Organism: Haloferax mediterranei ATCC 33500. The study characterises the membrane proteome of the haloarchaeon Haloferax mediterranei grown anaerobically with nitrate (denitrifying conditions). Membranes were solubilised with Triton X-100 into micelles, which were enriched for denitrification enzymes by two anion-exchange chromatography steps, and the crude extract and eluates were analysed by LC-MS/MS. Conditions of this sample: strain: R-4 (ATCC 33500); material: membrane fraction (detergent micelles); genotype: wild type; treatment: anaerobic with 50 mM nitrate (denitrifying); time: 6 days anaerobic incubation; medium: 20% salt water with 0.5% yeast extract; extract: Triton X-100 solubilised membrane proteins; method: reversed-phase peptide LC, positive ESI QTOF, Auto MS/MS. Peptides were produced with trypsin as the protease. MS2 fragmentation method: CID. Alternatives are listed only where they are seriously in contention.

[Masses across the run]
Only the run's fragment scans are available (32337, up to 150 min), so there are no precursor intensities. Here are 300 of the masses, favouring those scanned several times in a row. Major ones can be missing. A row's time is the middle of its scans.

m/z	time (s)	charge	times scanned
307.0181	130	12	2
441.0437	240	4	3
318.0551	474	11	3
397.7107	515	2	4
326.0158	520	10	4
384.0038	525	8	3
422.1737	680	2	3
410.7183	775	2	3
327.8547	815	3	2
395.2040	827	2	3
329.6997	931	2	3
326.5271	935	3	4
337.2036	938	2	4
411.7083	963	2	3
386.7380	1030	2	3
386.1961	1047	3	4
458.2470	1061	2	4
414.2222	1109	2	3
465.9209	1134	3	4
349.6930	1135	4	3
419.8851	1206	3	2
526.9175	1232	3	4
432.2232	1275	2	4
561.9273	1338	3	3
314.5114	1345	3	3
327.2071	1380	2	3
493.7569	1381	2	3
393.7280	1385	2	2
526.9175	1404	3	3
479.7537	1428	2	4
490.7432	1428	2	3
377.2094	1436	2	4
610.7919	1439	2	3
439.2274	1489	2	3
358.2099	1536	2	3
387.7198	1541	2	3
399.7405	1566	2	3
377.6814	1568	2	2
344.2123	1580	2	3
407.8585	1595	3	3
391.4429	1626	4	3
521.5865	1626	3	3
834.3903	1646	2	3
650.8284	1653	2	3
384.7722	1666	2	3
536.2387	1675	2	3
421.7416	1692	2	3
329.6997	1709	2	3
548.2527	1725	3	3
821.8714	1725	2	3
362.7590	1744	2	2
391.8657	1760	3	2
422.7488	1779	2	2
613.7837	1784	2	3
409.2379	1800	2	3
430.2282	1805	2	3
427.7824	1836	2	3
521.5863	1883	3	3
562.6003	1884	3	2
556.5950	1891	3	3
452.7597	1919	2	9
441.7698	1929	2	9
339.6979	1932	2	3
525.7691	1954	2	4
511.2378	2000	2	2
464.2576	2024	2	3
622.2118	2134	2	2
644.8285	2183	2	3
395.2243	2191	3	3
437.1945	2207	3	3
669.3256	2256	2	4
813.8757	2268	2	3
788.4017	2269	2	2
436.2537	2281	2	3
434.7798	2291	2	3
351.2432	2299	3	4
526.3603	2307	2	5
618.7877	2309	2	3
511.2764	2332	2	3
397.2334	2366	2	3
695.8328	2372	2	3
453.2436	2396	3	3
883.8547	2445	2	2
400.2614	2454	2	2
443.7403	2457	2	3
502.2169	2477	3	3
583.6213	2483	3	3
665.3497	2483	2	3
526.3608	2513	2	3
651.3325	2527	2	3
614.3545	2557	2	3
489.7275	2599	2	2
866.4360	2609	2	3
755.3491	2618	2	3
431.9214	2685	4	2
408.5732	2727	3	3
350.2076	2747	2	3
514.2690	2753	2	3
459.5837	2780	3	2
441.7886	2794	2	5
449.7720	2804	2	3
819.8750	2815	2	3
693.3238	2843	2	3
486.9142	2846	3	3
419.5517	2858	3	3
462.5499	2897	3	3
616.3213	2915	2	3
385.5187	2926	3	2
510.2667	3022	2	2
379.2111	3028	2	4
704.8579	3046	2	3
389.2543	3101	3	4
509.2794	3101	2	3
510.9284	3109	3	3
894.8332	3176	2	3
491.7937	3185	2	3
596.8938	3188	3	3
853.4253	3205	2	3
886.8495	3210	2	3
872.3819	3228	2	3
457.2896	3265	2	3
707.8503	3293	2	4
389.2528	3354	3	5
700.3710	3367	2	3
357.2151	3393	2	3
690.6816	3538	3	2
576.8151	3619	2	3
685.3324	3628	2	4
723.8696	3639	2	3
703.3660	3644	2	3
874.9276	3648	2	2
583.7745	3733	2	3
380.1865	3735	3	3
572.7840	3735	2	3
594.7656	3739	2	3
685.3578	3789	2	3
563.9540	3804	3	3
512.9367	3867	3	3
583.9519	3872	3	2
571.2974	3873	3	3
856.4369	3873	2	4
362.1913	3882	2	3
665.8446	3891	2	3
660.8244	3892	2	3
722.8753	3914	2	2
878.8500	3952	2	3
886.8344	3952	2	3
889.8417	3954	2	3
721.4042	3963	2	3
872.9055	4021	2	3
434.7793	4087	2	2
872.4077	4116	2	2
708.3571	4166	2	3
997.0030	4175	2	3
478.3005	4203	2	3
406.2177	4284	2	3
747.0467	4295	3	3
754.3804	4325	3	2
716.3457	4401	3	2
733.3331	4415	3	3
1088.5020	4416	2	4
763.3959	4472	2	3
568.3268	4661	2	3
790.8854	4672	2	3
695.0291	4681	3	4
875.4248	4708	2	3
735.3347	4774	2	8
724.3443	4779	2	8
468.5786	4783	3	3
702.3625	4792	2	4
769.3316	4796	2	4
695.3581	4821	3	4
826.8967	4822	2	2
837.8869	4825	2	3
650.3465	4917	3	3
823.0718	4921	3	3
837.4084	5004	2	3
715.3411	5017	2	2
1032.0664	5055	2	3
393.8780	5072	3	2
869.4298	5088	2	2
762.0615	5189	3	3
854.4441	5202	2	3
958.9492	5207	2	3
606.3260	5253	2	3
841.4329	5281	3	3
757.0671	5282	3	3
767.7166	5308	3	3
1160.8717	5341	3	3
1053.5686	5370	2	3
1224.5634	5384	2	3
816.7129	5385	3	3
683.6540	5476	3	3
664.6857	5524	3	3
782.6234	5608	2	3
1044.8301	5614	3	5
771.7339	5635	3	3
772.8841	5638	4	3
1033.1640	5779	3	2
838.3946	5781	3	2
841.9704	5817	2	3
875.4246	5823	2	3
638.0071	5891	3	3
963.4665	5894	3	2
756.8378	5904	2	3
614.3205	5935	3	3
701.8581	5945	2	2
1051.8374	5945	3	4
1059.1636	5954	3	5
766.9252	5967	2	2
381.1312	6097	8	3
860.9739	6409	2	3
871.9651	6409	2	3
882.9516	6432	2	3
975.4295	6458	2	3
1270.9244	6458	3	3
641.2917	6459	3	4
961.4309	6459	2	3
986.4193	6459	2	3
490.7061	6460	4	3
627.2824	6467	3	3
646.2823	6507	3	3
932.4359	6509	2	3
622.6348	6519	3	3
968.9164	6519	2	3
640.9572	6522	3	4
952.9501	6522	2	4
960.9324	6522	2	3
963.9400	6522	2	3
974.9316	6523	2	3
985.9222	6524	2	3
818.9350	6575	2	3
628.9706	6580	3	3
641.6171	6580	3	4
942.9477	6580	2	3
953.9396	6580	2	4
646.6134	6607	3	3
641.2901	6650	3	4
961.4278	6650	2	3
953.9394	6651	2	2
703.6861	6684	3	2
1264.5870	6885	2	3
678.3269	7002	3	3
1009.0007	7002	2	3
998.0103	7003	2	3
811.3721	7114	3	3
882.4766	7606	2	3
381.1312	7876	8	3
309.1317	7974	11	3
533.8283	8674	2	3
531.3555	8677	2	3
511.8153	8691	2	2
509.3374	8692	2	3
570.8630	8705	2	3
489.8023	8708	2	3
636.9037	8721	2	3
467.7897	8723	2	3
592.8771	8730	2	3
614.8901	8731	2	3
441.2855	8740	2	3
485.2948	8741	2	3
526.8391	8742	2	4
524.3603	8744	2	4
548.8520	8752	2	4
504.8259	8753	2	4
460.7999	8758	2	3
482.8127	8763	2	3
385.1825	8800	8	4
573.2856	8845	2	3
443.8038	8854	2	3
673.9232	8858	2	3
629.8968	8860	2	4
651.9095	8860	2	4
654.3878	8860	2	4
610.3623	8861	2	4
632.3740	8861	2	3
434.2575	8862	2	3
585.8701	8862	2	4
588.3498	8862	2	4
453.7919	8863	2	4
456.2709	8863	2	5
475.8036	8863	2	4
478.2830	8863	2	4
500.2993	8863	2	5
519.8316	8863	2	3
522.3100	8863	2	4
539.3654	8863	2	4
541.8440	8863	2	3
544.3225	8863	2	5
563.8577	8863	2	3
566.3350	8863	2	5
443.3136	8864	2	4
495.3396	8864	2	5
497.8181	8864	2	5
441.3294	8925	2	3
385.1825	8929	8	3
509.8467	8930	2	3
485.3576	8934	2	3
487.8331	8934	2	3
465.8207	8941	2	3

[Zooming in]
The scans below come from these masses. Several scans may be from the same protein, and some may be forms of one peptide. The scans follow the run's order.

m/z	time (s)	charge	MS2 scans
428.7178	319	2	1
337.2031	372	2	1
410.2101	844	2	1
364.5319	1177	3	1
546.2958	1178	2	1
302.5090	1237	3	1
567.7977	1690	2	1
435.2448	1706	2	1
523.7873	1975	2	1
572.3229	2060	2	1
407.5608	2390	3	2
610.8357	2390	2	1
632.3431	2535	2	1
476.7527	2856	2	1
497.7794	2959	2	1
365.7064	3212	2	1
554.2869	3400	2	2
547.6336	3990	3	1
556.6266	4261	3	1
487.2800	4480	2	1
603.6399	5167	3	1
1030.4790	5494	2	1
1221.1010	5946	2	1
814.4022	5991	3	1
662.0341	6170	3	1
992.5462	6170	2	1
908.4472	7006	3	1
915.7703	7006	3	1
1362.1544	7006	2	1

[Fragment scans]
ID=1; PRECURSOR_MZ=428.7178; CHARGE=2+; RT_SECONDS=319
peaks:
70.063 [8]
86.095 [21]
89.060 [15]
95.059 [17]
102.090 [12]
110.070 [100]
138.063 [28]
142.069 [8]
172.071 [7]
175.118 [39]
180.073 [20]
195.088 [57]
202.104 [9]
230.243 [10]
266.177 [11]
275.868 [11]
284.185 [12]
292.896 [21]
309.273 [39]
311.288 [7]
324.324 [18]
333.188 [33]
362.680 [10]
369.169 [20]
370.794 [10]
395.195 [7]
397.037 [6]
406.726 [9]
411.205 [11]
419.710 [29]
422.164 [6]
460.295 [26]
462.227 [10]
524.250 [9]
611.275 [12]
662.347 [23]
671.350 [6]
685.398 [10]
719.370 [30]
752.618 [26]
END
Peak labels:
- y1 +R, 175.118
- y3 +SA, 333.188
- y4 +E, 462.227
- y6 +SL, 662.347
- y7 +G, 719.370
- b2 +HG, 195.088
- b5 +SLE, 524.250
- b6 +S, 611.275
- precursor-H2O++, 419.710
- immonium L/I, 86.095
- immonium H, 110.070
Leading candidate: HGSLESAR
P(correct): 99%
Source protein: Large ribosomal subunit protein uL16 (rplP, I3R1S5)

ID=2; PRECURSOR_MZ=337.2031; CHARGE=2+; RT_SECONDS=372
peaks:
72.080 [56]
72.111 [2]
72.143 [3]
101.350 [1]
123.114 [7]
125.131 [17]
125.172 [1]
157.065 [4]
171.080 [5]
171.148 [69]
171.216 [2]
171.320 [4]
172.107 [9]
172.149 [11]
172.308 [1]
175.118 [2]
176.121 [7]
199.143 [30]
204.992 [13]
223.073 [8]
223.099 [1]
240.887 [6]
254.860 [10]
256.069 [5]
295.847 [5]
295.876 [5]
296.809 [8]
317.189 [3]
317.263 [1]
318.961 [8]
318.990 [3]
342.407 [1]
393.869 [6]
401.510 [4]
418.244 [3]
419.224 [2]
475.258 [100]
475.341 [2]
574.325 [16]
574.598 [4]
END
Peak labels:
- y1 +R, 175.118
- y3 +AA, 317.189
- y5 +GT, 475.258
- y6 +V, 574.325
- b2 +VV, 199.143
- a2, 171.148
- immonium V, 72.080
Leading candidate: VVGTAAR
P(correct): 99%
Source protein: Large ribosomal subunit protein uL16 (rplP, I3R1S5)

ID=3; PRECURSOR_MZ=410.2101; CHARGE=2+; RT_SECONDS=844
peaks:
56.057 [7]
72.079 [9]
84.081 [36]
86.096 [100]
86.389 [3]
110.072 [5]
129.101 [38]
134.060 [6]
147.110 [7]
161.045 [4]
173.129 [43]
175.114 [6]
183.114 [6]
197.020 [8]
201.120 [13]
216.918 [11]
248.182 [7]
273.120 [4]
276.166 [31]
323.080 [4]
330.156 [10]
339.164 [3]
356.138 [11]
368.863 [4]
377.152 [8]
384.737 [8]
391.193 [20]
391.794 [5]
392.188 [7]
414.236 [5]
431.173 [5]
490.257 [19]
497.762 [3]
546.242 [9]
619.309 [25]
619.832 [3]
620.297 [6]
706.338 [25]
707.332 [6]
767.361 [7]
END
Peak labels:
- y2 +TR, 276.166
- y3 +D, 391.193
- y4 +V, 490.257
- y5 +E, 619.309
- y6 +S, 706.338
- b2 +LS, 201.120
- b2-H2O, 183.114
- a2, 173.129
- internal SEVD, 431.173
- immonium V, 72.079
- immonium L/I, 86.096
Leading candidate: LSEVDTR
P(correct): 90%
Source protein: Succinate--CoA ligase [ADP-forming] subunit alpha (sucD, I3R7E4)

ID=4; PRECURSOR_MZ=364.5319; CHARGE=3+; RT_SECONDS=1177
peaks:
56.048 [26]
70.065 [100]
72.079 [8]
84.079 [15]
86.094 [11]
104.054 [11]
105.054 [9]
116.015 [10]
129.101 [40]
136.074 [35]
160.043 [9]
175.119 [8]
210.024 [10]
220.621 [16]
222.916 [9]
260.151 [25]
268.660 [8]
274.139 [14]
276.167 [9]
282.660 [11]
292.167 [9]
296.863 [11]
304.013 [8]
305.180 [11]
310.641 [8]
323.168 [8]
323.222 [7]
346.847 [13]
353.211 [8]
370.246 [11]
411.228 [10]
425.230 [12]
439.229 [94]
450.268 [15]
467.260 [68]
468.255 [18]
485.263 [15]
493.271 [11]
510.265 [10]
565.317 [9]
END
Peak labels:
- y1 +R, 175.119
- y2 +T, 276.167
- y3 +Y, 439.229
- y4 +A, 510.265
- y7++ +KNP, 425.230
- b4, 485.263
- b4-H2O, 467.260
- b5-H2O++, 282.660
- immonium P, 70.065
- immonium K-NH3, 84.079
- immonium L/I, 86.094
- immonium Y, 136.074
Leading candidate: EIKNPAYTR
P(correct): 99%
Source protein: Large ribosomal subunit protein uL16 (rplP, I3R1S5)

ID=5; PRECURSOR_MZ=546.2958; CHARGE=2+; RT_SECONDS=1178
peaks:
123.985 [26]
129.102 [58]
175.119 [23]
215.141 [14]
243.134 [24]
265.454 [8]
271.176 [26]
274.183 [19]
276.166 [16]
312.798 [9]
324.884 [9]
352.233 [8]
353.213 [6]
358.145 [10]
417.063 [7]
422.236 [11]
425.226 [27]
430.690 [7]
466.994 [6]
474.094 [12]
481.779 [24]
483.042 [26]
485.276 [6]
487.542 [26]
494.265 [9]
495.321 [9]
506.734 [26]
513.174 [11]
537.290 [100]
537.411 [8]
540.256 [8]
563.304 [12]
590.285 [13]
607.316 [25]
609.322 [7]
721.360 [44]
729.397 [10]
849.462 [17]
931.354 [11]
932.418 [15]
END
The same neutral mass as scan 4, at another charge and at about the same time. The peaks in common include that scan's y1, y2 and y7++.
Peak labels:
- y1 +R, 175.119
- y2 +T, 276.166
- y5 +PAY, 607.316
- y6 +N, 721.360
- y7 +K, 849.462
- y7++, 425.226
- y8++ +I, 481.779
- b2 +EI, 243.134
- b4 +KN, 485.276
- y5-NH3, 590.285
- b3-H2O, 353.213
- a2, 215.141
- precursor-H2O++, 537.290
Leading candidate: EIKNPAYTR
P(correct): 99%
Source protein: Large ribosomal subunit protein uL16 (rplP, I3R1S5)

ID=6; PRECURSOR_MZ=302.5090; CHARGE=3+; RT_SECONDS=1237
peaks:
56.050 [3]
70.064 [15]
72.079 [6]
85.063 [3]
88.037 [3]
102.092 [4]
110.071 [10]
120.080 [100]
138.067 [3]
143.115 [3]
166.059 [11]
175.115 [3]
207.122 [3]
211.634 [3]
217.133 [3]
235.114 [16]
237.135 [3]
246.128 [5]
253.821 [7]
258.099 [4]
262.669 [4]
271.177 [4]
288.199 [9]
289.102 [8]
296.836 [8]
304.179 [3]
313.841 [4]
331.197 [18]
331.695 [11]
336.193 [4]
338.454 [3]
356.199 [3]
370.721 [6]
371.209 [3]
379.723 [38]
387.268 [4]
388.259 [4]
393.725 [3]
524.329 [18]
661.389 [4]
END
Peak labels:
- y2 +IR, 288.199
- y3 +V, 387.268
- y4 +H, 524.329
- y4++, 262.669
- y5 +H, 661.389
- y5++, 331.197
- y6++ +P, 379.723
- y2-NH3, 271.177
- y6-NH3++, 371.209
- a2, 217.133
- precursor-NH3+++, 296.836
- internal HV, 237.135
- immonium P, 70.064
- immonium V, 72.079
- immonium H, 110.071
- immonium F, 120.080
Leading candidate: FPHHVIR
P(correct): 99%
Source protein: Large ribosomal subunit protein uL16 (rplP, I3R1S5)

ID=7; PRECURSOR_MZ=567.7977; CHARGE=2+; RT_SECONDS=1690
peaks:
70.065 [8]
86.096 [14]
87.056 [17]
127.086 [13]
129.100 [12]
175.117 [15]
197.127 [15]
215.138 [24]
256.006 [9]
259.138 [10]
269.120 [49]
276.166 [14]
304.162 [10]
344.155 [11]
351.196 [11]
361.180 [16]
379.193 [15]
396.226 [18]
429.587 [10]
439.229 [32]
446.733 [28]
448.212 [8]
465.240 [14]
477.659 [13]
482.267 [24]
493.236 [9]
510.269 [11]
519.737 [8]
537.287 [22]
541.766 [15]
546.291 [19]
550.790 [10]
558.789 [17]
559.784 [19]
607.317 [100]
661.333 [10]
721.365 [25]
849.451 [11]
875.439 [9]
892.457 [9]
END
Against scan 5, this peptide measures about 43.00 Da heavier. The peaks in common include scan 5's y1, y2, y5 and y6. Moved by the same mass, divided by the ion's charge: scan 5's y7 to 892.457, y7++ to 446.733.
Peak labels:
- y1 +R, 175.117
- y2 +T, 276.166
- y3 +Y, 439.229
- y4 +A, 510.269
- y5 +P, 607.317
- y5++, 304.162
- y6 +N, 721.365
- y6++, 361.180
- y7 +K(+43.01), 892.457
- y7++, 446.733
- y2-NH3, 259.138
- y4-NH3, 493.236
- y7-NH3, 875.439
- b3-H2O, 396.226
- a2, 215.138
- precursor-H2O++, 558.789
- immonium P, 70.065
- immonium L/I, 86.096
- immonium N, 87.056
Leading candidate: EIK(+43.01)NPAYTR
P(correct): 90%
Source protein: Large ribosomal subunit protein uL16 (rplP, I3R1S5)

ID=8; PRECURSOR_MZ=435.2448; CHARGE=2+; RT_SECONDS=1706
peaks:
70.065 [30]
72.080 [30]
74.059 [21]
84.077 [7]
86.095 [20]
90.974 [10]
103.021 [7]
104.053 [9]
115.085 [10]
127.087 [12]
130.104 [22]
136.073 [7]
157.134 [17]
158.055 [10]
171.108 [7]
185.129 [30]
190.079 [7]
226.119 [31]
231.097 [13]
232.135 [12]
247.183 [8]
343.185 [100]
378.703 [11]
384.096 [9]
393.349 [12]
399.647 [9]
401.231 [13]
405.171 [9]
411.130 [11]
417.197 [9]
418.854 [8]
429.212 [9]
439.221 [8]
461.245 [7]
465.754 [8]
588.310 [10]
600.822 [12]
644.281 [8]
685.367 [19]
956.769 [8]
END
Peak labels:
- y5, 588.310
- y6 +P, 685.367
- y6++, 343.185
- y7++ +A, 378.703
- b2 +LA, 185.129
- a2, 157.134
- immonium P, 70.065
- immonium L/I, 86.095
Leading candidate: LAPQLDGR
P(correct): 85%
Other candidates: none of these, probability 15%
Source protein: Bifunctional molybdopterin-guanine dinucleotide biosynthesis protein MobB/MoaE (moaE, I3R5Y2)

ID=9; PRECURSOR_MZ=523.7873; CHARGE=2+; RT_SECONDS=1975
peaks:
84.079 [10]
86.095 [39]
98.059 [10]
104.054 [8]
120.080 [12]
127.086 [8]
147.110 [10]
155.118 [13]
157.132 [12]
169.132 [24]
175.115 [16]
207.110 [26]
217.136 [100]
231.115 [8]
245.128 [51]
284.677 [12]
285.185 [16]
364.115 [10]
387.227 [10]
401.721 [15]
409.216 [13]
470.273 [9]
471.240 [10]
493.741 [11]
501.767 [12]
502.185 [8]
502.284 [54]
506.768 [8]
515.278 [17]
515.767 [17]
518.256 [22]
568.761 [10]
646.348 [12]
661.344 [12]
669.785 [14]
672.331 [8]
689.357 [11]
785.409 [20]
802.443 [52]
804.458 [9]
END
Peak labels:
- y1 +K, 147.110
- y5, 518.256
- y6 +K(+43.01), 689.357
- y7 +L, 802.443
- y7++, 401.721
- b2 +LM, 245.128
- y6-NH3, 672.331
- y7-NH3, 785.409
- a2, 217.136
- precursor-NH3++, 515.278
- internal LK(+43.01)NA, 470.273
- immonium L/I, 86.095
- immonium M, 104.054
Leading candidate: LMLK(+43.01)NAGEK
P(correct): 90%
Source protein: Large ribosomal subunit protein uL16 (rplP, I3R1S5)

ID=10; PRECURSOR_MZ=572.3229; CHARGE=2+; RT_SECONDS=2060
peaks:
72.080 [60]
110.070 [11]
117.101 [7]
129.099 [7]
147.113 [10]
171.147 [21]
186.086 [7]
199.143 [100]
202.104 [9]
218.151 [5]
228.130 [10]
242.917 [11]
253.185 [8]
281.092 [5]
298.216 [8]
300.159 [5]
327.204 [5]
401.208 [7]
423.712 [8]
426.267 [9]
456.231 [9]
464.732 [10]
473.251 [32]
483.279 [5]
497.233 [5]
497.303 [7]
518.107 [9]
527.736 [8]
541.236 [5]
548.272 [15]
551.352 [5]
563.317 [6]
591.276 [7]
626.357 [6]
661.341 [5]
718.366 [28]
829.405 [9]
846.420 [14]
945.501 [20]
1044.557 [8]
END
Peak labels:
- y1 +K, 147.113
- y6, 548.272
- y7 +I, 661.341
- y8 +G, 718.366
- y9 +Q, 846.420
- y9++, 423.712
- y10 +V, 945.501
- y10++, 473.251
- y11 +V, 1044.557
- b2 +VV, 199.143
- b3 +V, 298.216
- b4 +Q, 426.267
- y9-NH3, 829.405
- y10-NH3++, 464.732
- a2, 171.147
- precursor-H2O++, 563.317
- internal QG, 186.086
- internal VQ, 228.130
- immonium V, 72.080
Leading candidate: VVVQGITGGEGK
P(correct): 99%
Source protein: Succinate--CoA ligase [ADP-forming] subunit alpha (sucD, I3R7E4)

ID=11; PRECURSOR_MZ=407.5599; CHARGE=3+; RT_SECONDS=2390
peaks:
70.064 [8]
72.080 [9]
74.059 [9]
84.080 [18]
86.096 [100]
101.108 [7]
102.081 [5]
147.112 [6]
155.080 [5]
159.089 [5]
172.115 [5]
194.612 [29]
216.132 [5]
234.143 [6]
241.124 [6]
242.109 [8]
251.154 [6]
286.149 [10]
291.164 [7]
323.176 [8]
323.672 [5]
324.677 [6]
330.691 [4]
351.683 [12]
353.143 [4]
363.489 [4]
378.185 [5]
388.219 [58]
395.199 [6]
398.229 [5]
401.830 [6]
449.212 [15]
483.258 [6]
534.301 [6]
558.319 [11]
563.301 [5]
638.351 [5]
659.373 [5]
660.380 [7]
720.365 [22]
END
Peak labels:
- y1 +K, 147.112
- y1++, 74.059
- y2 +S, 234.143
- y3 +G, 291.164
- y4 +P, 388.219
- y4++, 194.612
- y5++ +I, 251.154
- y6 +G, 558.319
- y7 +T, 659.373
- b2 +RE, 286.149
- b3 +Y, 449.212
- b6 +ITG, 720.365
- y2-H2O, 216.132
- b6-H2O++, 351.683
- internal PG, 155.080
- immonium P, 70.064
- immonium K-NH3, 84.080
- immonium L/I, 86.096
- immonium K, 101.108
Leading candidate: REYITGIPGSK
P(correct): 99%
Source protein: Large ribosomal subunit protein uL16 (rplP, I3R1S5)

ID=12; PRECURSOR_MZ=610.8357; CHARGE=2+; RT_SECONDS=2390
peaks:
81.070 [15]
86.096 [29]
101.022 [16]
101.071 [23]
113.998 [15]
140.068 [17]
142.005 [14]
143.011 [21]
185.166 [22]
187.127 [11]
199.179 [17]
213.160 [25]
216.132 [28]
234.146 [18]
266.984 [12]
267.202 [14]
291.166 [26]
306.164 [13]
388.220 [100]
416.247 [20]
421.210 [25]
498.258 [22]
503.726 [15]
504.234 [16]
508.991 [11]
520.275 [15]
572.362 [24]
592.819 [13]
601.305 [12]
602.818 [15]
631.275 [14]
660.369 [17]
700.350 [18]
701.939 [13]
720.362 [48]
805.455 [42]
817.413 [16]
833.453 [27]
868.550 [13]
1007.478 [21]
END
Same neutral mass as scan 11, in a different charge state and at about the same time. Shared peaks include that scan's b6, y2, y3 and y4.
Peak labels:
- y2 +SK, 234.146
- y3 +G, 291.166
- y4 +P, 388.220
- b6, 720.362
- b7 +I, 833.453
- y2-H2O, 216.132
- a7, 805.455
- immonium L/I, 86.096
Leading candidate: REYITGIPGSK
P(correct): 90%
Source protein: Large ribosomal subunit protein uL16 (rplP, I3R1S5)

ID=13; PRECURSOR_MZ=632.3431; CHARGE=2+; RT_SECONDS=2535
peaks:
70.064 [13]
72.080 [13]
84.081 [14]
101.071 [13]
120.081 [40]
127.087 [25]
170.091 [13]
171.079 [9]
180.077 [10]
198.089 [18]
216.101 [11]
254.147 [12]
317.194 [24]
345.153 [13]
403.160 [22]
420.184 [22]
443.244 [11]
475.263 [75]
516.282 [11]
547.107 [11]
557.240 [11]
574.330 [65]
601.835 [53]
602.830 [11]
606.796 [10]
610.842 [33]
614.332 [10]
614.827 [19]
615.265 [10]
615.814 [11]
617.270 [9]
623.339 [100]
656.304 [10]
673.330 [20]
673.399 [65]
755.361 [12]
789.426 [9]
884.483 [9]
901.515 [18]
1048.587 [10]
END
Relative to scan 2, the neutral mass is about 590.28 Da heavier. Shared peaks include scan 2's y3, y5 and y6. Moved by the same mass: scan 2's b2 to 789.426 (b7 here).
Peak labels:
- y3 +AAR, 317.194
- y5 +GT, 475.263
- y6 +V, 574.330
- y7 +V, 673.399
- y9 +GK(+43.01), 901.515
- y10 +F, 1048.587
- b2 +QS, 216.101
- b4 +FG, 420.184
- b7 +K(+43.01)VV, 789.426
- y9-NH3, 884.483
- y10-NH3++, 516.282
- b2-H2O, 198.089
- b3-H2O, 345.153
- b4-NH3, 403.160
- b6-NH3, 673.330
- a1, 101.071
- precursor-H2O++, 623.339
- immonium V, 72.080
- immonium F, 120.081
Leading candidate: QSFGK(+43.01)VVGTAAR
P(correct): 90%
Source protein: Large ribosomal subunit protein uL16 (rplP, I3R1S5)

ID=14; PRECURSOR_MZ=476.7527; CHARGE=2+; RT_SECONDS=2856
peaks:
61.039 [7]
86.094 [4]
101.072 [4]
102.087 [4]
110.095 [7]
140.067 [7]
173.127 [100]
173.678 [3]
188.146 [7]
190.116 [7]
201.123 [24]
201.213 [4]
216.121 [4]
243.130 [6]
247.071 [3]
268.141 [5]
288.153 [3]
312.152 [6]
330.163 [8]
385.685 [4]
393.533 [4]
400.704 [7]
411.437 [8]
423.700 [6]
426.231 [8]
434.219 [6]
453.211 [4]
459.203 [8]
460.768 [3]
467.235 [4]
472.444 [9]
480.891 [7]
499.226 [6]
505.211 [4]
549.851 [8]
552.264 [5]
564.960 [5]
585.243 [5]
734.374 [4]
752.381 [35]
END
Peak labels:
- y4, 552.264
- y6 +SL, 752.381
- y7++ +V, 426.231
- b2 +TV, 201.123
- b3 +S, 288.153
- y6-H2O, 734.374
- a2, 173.127
- internal SLE-H2O, 312.152
- internal SLE, 330.163
- immonium L/I, 86.094
Leading candidate: TVSLEFEK
P(correct): 50%
Other candidates: none of these, probability 50%
Source protein: Bifunctional molybdopterin-guanine dinucleotide biosynthesis protein MobB/MoaE (moaE, I3R5Y2), if the peptide is right

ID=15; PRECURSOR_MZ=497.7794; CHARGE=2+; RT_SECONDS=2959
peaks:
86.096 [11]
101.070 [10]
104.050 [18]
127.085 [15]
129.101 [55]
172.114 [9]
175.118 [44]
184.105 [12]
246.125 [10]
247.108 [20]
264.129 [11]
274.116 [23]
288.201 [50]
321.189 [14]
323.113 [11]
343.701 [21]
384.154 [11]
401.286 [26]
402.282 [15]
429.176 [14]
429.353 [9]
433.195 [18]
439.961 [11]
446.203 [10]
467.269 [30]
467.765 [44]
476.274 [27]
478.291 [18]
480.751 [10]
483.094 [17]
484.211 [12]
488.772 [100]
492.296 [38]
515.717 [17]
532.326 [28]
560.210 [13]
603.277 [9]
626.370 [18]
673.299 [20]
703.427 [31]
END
Peak labels:
- y1 +R, 175.118
- y2 +L, 288.201
- y3 +I, 401.286
- y4 +M, 532.326
- y5 +K(+43.01), 703.427
- y5-NH3++, 343.701
- b2-H2O, 274.116
- b3-NH3, 446.203
- a1, 101.070
- precursor-H2O++, 488.772
- immonium L/I, 86.096
- immonium M, 104.050
Leading candidate: QYK(+43.01)MILR
P(correct): 90%
Source protein: Large ribosomal subunit protein uL16 (rplP, I3R1S5)

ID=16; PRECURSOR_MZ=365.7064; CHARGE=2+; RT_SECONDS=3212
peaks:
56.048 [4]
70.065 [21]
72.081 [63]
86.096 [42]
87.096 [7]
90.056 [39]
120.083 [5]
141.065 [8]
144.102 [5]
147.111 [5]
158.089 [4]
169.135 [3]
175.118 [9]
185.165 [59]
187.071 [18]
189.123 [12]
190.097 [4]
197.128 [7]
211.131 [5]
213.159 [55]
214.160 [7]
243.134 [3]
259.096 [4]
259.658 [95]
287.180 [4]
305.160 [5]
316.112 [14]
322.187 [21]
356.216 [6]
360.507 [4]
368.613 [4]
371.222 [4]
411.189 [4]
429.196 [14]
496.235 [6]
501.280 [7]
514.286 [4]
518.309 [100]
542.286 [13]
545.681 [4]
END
Peak labels:
- y1 +A, 90.056
- y2 +V, 189.123
- b2 +GE, 187.071
- b3 +E, 316.112
- b4 +L, 429.196
- b5 +L, 542.286
- b4-H2O, 411.189
- a5, 514.286
- internal ELL, 356.216
- immonium V, 72.081
- immonium L/I, 86.096
Leading candidate: GEELLVA
P(correct): 90%
Source protein: Large ribosomal subunit protein uL16 (rplP, I3R1S5)

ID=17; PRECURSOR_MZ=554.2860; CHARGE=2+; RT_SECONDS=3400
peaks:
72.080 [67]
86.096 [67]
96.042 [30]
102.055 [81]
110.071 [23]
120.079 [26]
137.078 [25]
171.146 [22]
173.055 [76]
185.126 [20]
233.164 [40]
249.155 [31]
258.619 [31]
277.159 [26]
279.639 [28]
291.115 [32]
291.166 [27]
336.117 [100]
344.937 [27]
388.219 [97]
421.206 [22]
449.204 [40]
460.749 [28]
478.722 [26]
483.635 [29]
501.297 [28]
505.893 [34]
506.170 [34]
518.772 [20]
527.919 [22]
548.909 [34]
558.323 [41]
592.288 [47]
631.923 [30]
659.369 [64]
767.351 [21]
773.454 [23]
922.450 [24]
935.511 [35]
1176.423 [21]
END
Compared with scan 11, this peptide measures about 113.10 Da lighter. Recurring here: that scan's y3, y4, y6 and y7. Moved by the same mass: scan 11's b2 to 173.055 (b1 here), b3 to 336.117 (b2 here).
Peak labels:
- y3 +GSK, 291.166
- y4 +P, 388.219
- y5 +I, 501.297
- y6 +G, 558.323
- y7 +T, 659.369
- y9 +YI, 935.511
- b1 +(+43.01)-E, 173.055
- b2 +Y, 336.117
- b3 +I, 449.204
- a3, 421.206
- immonium L/I, 86.096
- immonium E, 102.055
Leading candidate: (+43.01)-EYITGIPGSK
P(correct): 90%
Source protein: Large ribosomal subunit protein uL16 (rplP, I3R1S5)

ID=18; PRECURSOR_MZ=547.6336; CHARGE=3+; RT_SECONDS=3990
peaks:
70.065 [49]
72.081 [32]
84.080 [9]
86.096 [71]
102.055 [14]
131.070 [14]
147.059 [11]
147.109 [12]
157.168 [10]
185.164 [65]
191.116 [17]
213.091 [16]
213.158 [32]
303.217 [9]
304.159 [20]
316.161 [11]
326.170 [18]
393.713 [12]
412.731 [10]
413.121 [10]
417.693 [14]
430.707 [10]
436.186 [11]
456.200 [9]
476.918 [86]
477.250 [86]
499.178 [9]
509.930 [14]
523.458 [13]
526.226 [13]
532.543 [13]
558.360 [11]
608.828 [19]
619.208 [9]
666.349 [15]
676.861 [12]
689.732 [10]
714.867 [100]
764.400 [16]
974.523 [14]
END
Peak labels:
- y9, 974.523
- y11++ +LE, 608.828
- y13++ +PD, 714.867
- y14++ +V, 764.400
- b2 +IV, 213.158
- a2, 185.164
- internal PDL, 326.170
- immonium P, 70.065
- immonium V, 72.081
- immonium K-NH3, 84.080
- immonium L/I, 86.096
- immonium E, 102.055
Leading candidate: IVPDLEDSGALLDKR
P(correct): 90%
Source protein: Valine--tRNA ligase (valS, I3R8P2)

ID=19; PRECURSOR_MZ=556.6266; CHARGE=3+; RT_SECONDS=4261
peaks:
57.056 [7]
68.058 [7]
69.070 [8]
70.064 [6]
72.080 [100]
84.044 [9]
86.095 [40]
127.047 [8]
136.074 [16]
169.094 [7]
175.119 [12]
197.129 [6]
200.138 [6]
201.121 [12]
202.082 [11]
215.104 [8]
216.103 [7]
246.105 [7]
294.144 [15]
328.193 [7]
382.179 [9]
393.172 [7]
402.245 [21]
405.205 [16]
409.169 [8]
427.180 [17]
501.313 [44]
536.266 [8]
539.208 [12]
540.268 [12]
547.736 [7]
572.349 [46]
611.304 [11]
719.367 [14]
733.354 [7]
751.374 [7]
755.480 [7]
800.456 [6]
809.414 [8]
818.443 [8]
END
Peak labels:
- y1 +R, 175.119
- y3 +TE, 405.205
- y6 +SNL, 719.367
- y7 +V, 818.443
- b3 +SGT, 246.105
- b7, 751.374
- b7-H2O, 733.354
- immonium V, 72.080
- immonium E-H2O, 84.044
- immonium L/I, 86.095
- immonium Y, 136.074
Leading candidate: SGTLTYQVVSNLTER
P(correct): 90%
Source protein: Succinate--CoA ligase [ADP-forming] subunit alpha (sucD, I3R7E4)

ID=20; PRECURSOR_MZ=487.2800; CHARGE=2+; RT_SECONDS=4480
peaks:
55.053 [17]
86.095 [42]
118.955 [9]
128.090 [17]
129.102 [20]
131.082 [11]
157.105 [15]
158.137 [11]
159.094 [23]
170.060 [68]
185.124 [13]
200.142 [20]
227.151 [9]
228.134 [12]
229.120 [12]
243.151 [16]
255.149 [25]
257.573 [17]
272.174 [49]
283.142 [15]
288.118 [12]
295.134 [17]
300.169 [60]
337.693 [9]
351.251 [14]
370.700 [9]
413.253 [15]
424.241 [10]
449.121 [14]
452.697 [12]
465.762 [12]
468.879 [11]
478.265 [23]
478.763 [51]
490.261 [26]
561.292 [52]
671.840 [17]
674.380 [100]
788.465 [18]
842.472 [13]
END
Peak labels:
- y4, 490.261
- y5 +A, 561.292
- y6 +L, 674.380
- y6++, 337.693
- b2 +WL, 300.169
- b3 +L, 413.253
- a2, 272.174
- precursor-H2O++, 478.265
- precursor-NH3++, 478.763
- immonium L/I, 86.095
- immonium W, 159.094
Leading candidate: WLLASLDR
P(correct): 90%
Source protein: Valine--tRNA ligase (valS, I3R8P2)

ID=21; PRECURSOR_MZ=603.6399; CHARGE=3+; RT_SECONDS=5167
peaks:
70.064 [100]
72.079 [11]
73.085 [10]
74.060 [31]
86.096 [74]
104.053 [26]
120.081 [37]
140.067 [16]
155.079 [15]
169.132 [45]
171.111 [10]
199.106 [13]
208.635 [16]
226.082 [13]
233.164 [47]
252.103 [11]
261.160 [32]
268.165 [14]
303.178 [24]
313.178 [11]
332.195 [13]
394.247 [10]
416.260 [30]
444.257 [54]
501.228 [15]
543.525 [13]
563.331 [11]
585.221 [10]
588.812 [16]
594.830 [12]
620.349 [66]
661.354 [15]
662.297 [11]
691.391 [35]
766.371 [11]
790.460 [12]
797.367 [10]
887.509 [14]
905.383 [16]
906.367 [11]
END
Peak labels:
- y3 +AGR, 303.178
- y4 +I, 416.260
- y4++, 208.635
- y5 +F, 563.331
- y6 +G, 620.349
- y7 +A, 691.391
- y8 +V, 790.460
- y9 +P, 887.509
- y9++, 444.257
- b2 +FI, 261.160
- b3 +A, 332.195
- y15-NH3++, 766.371
- b8-NH3, 905.383
- a2, 233.164
- internal VA, 171.111
- internal TP, 199.106
- internal PVA, 268.165
- immonium P, 70.064
- immonium V, 72.079
- immonium T, 74.060
- immonium L/I, 86.096
- immonium M, 104.053
- immonium F, 120.081
Leading candidate: FIAENMDTPVAGFIAGR
P(correct): 99%
Source protein: Succinate--CoA ligase [ADP-forming] subunit alpha (sucD, I3R7E4)

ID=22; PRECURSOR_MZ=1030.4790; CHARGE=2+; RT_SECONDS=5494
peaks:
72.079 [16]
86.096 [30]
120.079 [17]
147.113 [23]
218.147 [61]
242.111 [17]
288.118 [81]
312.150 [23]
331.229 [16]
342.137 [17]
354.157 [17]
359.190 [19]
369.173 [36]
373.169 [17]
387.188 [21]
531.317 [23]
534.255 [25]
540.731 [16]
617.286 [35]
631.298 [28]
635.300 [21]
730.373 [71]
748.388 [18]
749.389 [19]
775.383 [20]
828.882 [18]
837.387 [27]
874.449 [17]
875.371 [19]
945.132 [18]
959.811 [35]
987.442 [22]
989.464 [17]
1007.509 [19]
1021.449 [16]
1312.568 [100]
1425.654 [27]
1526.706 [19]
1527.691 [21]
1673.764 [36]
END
Peak labels:
- y1 +K, 147.113
- y2 +A, 218.147
- y3 +I, 331.229
- y5 +AE, 531.317
- y7 +ED, 775.383
- y8 +V, 874.449
- y9 +D, 989.464
- y11 +YC(+57.02), 1312.568
- y12 +I, 1425.654
- y13 +T, 1526.706
- y14 +F, 1673.764
- y14++, 837.387
- b3 +GET, 288.118
- b4 +V, 387.188
- b5 +F, 534.255
- b6 +T, 635.300
- b7 +I, 748.388
- y14-NH3++, 828.882
- b4-H2O, 369.173
- b6-H2O, 617.286
- b7-H2O, 730.373
- a4, 359.190
- immonium V, 72.079
- immonium L/I, 86.096
- immonium F, 120.079
Leading candidate: GETVFTIYC(+57.02)DVEDAEIAK
P(correct): 99%
Source protein: Large ribosomal subunit protein uL16 (rplP, I3R1S5)

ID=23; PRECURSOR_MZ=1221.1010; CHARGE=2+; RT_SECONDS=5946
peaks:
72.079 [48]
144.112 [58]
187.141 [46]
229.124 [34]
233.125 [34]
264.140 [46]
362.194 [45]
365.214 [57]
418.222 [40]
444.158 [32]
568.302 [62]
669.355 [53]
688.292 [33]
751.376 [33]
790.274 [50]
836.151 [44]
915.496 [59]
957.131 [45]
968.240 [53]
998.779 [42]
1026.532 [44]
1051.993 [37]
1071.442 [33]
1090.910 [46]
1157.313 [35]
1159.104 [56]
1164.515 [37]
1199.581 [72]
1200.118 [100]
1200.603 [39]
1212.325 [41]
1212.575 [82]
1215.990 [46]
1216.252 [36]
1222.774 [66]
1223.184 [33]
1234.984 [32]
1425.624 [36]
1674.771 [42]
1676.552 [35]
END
Peak labels: no assignments
Leading candidate: no confident match

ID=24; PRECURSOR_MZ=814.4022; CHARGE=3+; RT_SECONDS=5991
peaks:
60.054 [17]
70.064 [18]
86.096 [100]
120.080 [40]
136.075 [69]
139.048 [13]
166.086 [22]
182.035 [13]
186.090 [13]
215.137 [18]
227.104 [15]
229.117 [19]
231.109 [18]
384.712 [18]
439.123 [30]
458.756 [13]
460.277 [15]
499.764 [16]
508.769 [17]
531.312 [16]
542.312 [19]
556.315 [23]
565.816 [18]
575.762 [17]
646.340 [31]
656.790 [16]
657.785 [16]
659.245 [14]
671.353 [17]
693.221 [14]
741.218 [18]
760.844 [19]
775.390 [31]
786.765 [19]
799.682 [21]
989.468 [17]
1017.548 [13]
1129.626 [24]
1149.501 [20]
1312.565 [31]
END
Peak labels:
- y4, 460.277
- y5 +A, 531.312
- y6 +D, 646.340
- y7 +E, 775.390
- y9 +DV, 989.468
- y10 +C(+57.02), 1149.501
- y11 +Y, 1312.565
- y11++, 656.790
- b7++, 384.712
- b9++ +FT, 508.769
- b10 +I, 1129.626
- b9-H2O++, 499.764
- b10-H2O++, 556.315
- internal TI, 215.137
- internal VE, 229.117
- immonium P, 70.064
- immonium L/I, 86.096
- immonium F, 120.080
- immonium Y, 136.075
Leading candidate: IPK(+43.01)GETVFTIYC(+57.02)DVEDAEIAK
P(correct): 30%
Other candidates: (+43.01)-IPKGETVFTIYC(+57.02)DVEDAEIAK, probability 5%; none of these, probability 65%
These differ only in where the modification sits.
Source protein: Large ribosomal subunit protein uL16 (rplP, I3R1S5), if the peptide is right

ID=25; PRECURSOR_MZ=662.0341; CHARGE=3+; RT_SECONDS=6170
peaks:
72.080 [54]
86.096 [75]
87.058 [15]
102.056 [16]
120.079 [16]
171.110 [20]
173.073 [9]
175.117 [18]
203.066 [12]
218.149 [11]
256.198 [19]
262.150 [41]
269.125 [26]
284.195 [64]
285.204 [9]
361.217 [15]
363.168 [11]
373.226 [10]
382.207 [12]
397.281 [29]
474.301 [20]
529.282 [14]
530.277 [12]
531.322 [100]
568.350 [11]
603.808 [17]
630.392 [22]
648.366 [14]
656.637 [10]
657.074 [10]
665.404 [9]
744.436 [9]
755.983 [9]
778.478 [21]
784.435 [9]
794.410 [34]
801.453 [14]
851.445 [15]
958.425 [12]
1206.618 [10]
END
Peak labels:
- y1 +R, 175.117
- y2 +S, 262.150
- y3 +V, 361.217
- y4 +L, 474.301
- y5 +G, 531.322
- y6 +V, 630.392
- y7 +N, 744.436
- y8 +G, 801.453
- y10++ +EE, 530.277
- y11 +F, 1206.618
- y11++, 603.808
- y15++, 794.410
- b2 +LG, 171.110
- b3 +I, 284.195
- b4 +L, 397.281
- b7 +PGN, 665.404
- b8 +I, 778.478
- y8-NH3, 784.435
- b7-NH3, 648.366
- a3, 256.198
- internal PGN, 269.125
- internal LPGN, 382.207
- immonium V, 72.080
- immonium L/I, 86.096
- immonium E, 102.056
- immonium F, 120.079
Leading candidate: LGILPGNIFEEGNVGLVSR
P(correct): 99%
Source protein: Succinate--CoA ligase [ADP-forming] subunit alpha (sucD, I3R7E4)

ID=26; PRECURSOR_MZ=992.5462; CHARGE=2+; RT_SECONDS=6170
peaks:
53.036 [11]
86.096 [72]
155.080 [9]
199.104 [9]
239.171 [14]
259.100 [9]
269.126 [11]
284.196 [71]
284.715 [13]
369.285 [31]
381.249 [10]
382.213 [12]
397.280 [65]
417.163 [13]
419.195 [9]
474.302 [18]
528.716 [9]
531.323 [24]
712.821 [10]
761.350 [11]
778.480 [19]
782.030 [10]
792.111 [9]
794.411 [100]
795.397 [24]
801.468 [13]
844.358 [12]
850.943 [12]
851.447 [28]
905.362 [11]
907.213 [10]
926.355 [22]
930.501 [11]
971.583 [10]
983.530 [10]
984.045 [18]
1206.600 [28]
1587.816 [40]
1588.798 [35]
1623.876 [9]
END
Same neutral mass as scan 25, in a different charge state and at about the same time. Recurring here: scan 25's b3, b4, b8, y4, y5, y8, y11 and y15++.
Peak labels:
- y4, 474.302
- y5 +G, 531.323
- y8 +GNV, 801.468
- y9 +E, 930.501
- y11 +FE, 1206.600
- y15, 1587.816
- y15++, 794.411
- y16++ +L, 850.943
- b3 +LGI, 284.196
- b4 +L, 397.280
- b8, 778.480
- b16, 1623.876
- a4, 369.285
- precursor-H2O++, 983.530
- precursor-NH3++, 984.045
- internal PG, 155.080
- internal PGN, 269.126
- internal GILP, 381.249
- immonium L/I, 86.096
Leading candidate: LGILPGNIFEEGNVGLVSR
P(correct): 90%
Source protein: Succinate--CoA ligase [ADP-forming] subunit alpha (sucD, I3R7E4)

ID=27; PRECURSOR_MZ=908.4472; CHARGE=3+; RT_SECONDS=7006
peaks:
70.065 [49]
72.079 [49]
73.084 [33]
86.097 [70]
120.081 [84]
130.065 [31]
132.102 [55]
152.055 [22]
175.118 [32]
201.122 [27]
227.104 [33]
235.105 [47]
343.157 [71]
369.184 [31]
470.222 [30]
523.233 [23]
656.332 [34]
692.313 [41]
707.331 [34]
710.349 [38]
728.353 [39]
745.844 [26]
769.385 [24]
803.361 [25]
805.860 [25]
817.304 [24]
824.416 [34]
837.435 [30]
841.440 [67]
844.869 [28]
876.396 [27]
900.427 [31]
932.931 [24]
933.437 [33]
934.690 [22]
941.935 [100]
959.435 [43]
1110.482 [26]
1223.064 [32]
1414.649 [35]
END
Peak labels:
- y1 +L, 132.102
- y4 +EDF, 523.233
- y8, 959.435
- y12++, 707.331
- y17++, 941.935
- b2 +IS, 201.122
- b9, 841.440
- b24++, 1223.064
- y17-H2O++, 932.931
- b9-NH3, 824.416
- internal LND, 343.157
- internal PVGDT, 470.222
- immonium P, 70.065
- immonium V, 72.079
- immonium L/I, 86.097
- immonium F, 120.081
- y17-H2O++ isotope, 933.437
Leading candidate: ISALNDAGVPVGDTPEEVADHIEDFL
P(correct): 90%
Source protein: Succinate--CoA ligase [ADP-forming] subunit alpha (sucD, I3R7E4)

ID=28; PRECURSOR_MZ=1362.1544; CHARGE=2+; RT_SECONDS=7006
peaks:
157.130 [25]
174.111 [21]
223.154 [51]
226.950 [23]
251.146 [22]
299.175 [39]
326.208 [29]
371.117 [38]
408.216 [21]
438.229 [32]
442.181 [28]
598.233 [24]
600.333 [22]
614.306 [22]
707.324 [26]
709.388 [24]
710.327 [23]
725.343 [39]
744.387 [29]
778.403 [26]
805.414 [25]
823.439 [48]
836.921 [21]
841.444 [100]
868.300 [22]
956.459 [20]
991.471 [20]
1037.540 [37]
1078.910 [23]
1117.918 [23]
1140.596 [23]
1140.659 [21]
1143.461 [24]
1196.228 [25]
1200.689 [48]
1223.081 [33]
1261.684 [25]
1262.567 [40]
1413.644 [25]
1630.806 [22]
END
Peak labels:
- y12, 1413.644
- y18++, 991.471
- b6, 614.306
- b9 +AGV, 841.444
- b24++, 1223.081
- b8-NH3, 725.343
- b9-H2O, 823.439
Leading candidate: ISALNDAGVPVGDTPEEVADHIEDFL
P(correct): 60%
Other candidates: none of these, probability 40%
Source protein: Succinate--CoA ligase [ADP-forming] subunit alpha (sucD, I3R7E4), if the peptide is right

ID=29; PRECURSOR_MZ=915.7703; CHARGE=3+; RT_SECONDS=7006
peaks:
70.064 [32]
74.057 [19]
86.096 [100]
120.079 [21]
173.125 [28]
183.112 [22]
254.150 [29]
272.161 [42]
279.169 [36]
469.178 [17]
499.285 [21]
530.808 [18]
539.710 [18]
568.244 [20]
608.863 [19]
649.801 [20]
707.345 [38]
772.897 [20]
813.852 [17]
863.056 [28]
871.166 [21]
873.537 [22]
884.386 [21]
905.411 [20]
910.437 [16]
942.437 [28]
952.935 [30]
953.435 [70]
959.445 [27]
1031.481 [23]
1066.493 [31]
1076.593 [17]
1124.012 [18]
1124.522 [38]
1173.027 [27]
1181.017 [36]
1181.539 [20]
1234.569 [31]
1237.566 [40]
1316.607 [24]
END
Peak labels:
- y2 +FL, 279.169
- y8, 959.445
- y11 +EEV, 1316.607
- y21++, 1124.012
- y22++ +N, 1181.017
- y23++ +L, 1237.566
- b3 +ISA, 272.161
- b5 +LN, 499.285
- b7 +D(+21.98)A, 707.345
- y11-H2O++, 649.801
- b2-H2O, 183.112
- b3-H2O, 254.150
- immonium P, 70.064
- immonium L/I, 86.096
- immonium F, 120.079
- y21++ isotope, 1124.522
Leading candidate: ISALNDAGVPVGDTPEEVADHIEDFL, carrying a sodium ion in place of a proton (+21.982 Da) at an undetermined site
P(correct): 40%
Other candidates: none of these, probability 60%
Source protein: Succinate--CoA ligase [ADP-forming] subunit alpha (sucD, I3R7E4), if the peptide is right

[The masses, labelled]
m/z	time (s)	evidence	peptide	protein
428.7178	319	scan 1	HGSLESAR	rplP
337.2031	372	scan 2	VVGTAAR	rplP
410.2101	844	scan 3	LSEVDTR	sucD
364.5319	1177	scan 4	EIKNPAYTR	rplP
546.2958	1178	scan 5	EIKNPAYTR	rplP
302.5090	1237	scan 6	FPHHVIR	rplP
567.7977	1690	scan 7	EIK(+43.01)NPAYTR	rplP
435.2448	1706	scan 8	LAPQLDGR	moaE
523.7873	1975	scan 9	LMLK(+43.01)NAGEK	rplP
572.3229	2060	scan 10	VVVQGITGGEGK	sucD
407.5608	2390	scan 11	REYITGIPGSK	rplP
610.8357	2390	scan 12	REYITGIPGSK	rplP
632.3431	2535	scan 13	QSFGK(+43.01)VVGTAAR	rplP
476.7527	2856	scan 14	TVSLEFEK (uncertain)	moaE, if the peptide is right
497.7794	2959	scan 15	QYK(+43.01)MILR	rplP
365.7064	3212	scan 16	GEELLVA	rplP
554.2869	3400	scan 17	(+43.01)-EYITGIPGSK	rplP
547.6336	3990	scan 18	IVPDLEDSGALLDKR	valS
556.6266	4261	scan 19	SGTLTYQVVSNLTER	sucD
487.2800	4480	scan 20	WLLASLDR	valS
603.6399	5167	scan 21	FIAENMDTPVAGFIAGR	sucD
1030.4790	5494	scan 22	GETVFTIYC(+57.02)DVEDAEIAK	rplP
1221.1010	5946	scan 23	unlabelled	-
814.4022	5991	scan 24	IPK(+43.01)GETVFTIYC(+57.02)DVEDAEIAK (only a guess)	rplP, if the peptide is right
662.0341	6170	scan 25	LGILPGNIFEEGNVGLVSR	sucD
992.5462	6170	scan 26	LGILPGNIFEEGNVGLVSR	sucD
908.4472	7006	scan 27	ISALNDAGVPVGDTPEEVADHIEDFL	sucD
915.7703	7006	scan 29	ISALNDAGVPVGDTPEEVADHIEDFL + a sodium ion in place of a proton (+21.982 Da) (site open) (only a guess)	sucD, if the peptide is right
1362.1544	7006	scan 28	ISALNDAGVPVGDTPEEVADHIEDFL (uncertain)	sucD, if the peptide is right

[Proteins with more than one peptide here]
- Scans 1, 2, 4, 5, 6, 7, 9, 11, 12, 13, 15, 16, 17 and 22: 11 peptides of Large ribosomal subunit protein uL16 (rplP, I3R1S5). These scans cover residues 11-30, 62-69, 75-90, 92-98, 117-128, 132-149 and 170-176 of its 176 residues. Scan 24 may belong here too.
- Scans 3, 10, 19, 21, 25, 26 and 27: 6 peptides of Succinate--CoA ligase [ADP-forming] subunit alpha (sucD, I3R7E4). These scans cover residues 11-22, 112-118, 135-168, 221-237 and 264-289 of its 289 residues. Scans 28 and 29 may belong here too.
- Scans 18 and 20: 2 peptides of Valine--tRNA ligase (valS, I3R8P2). These scans cover residues 319-333 and 620-627 of its 870 residues.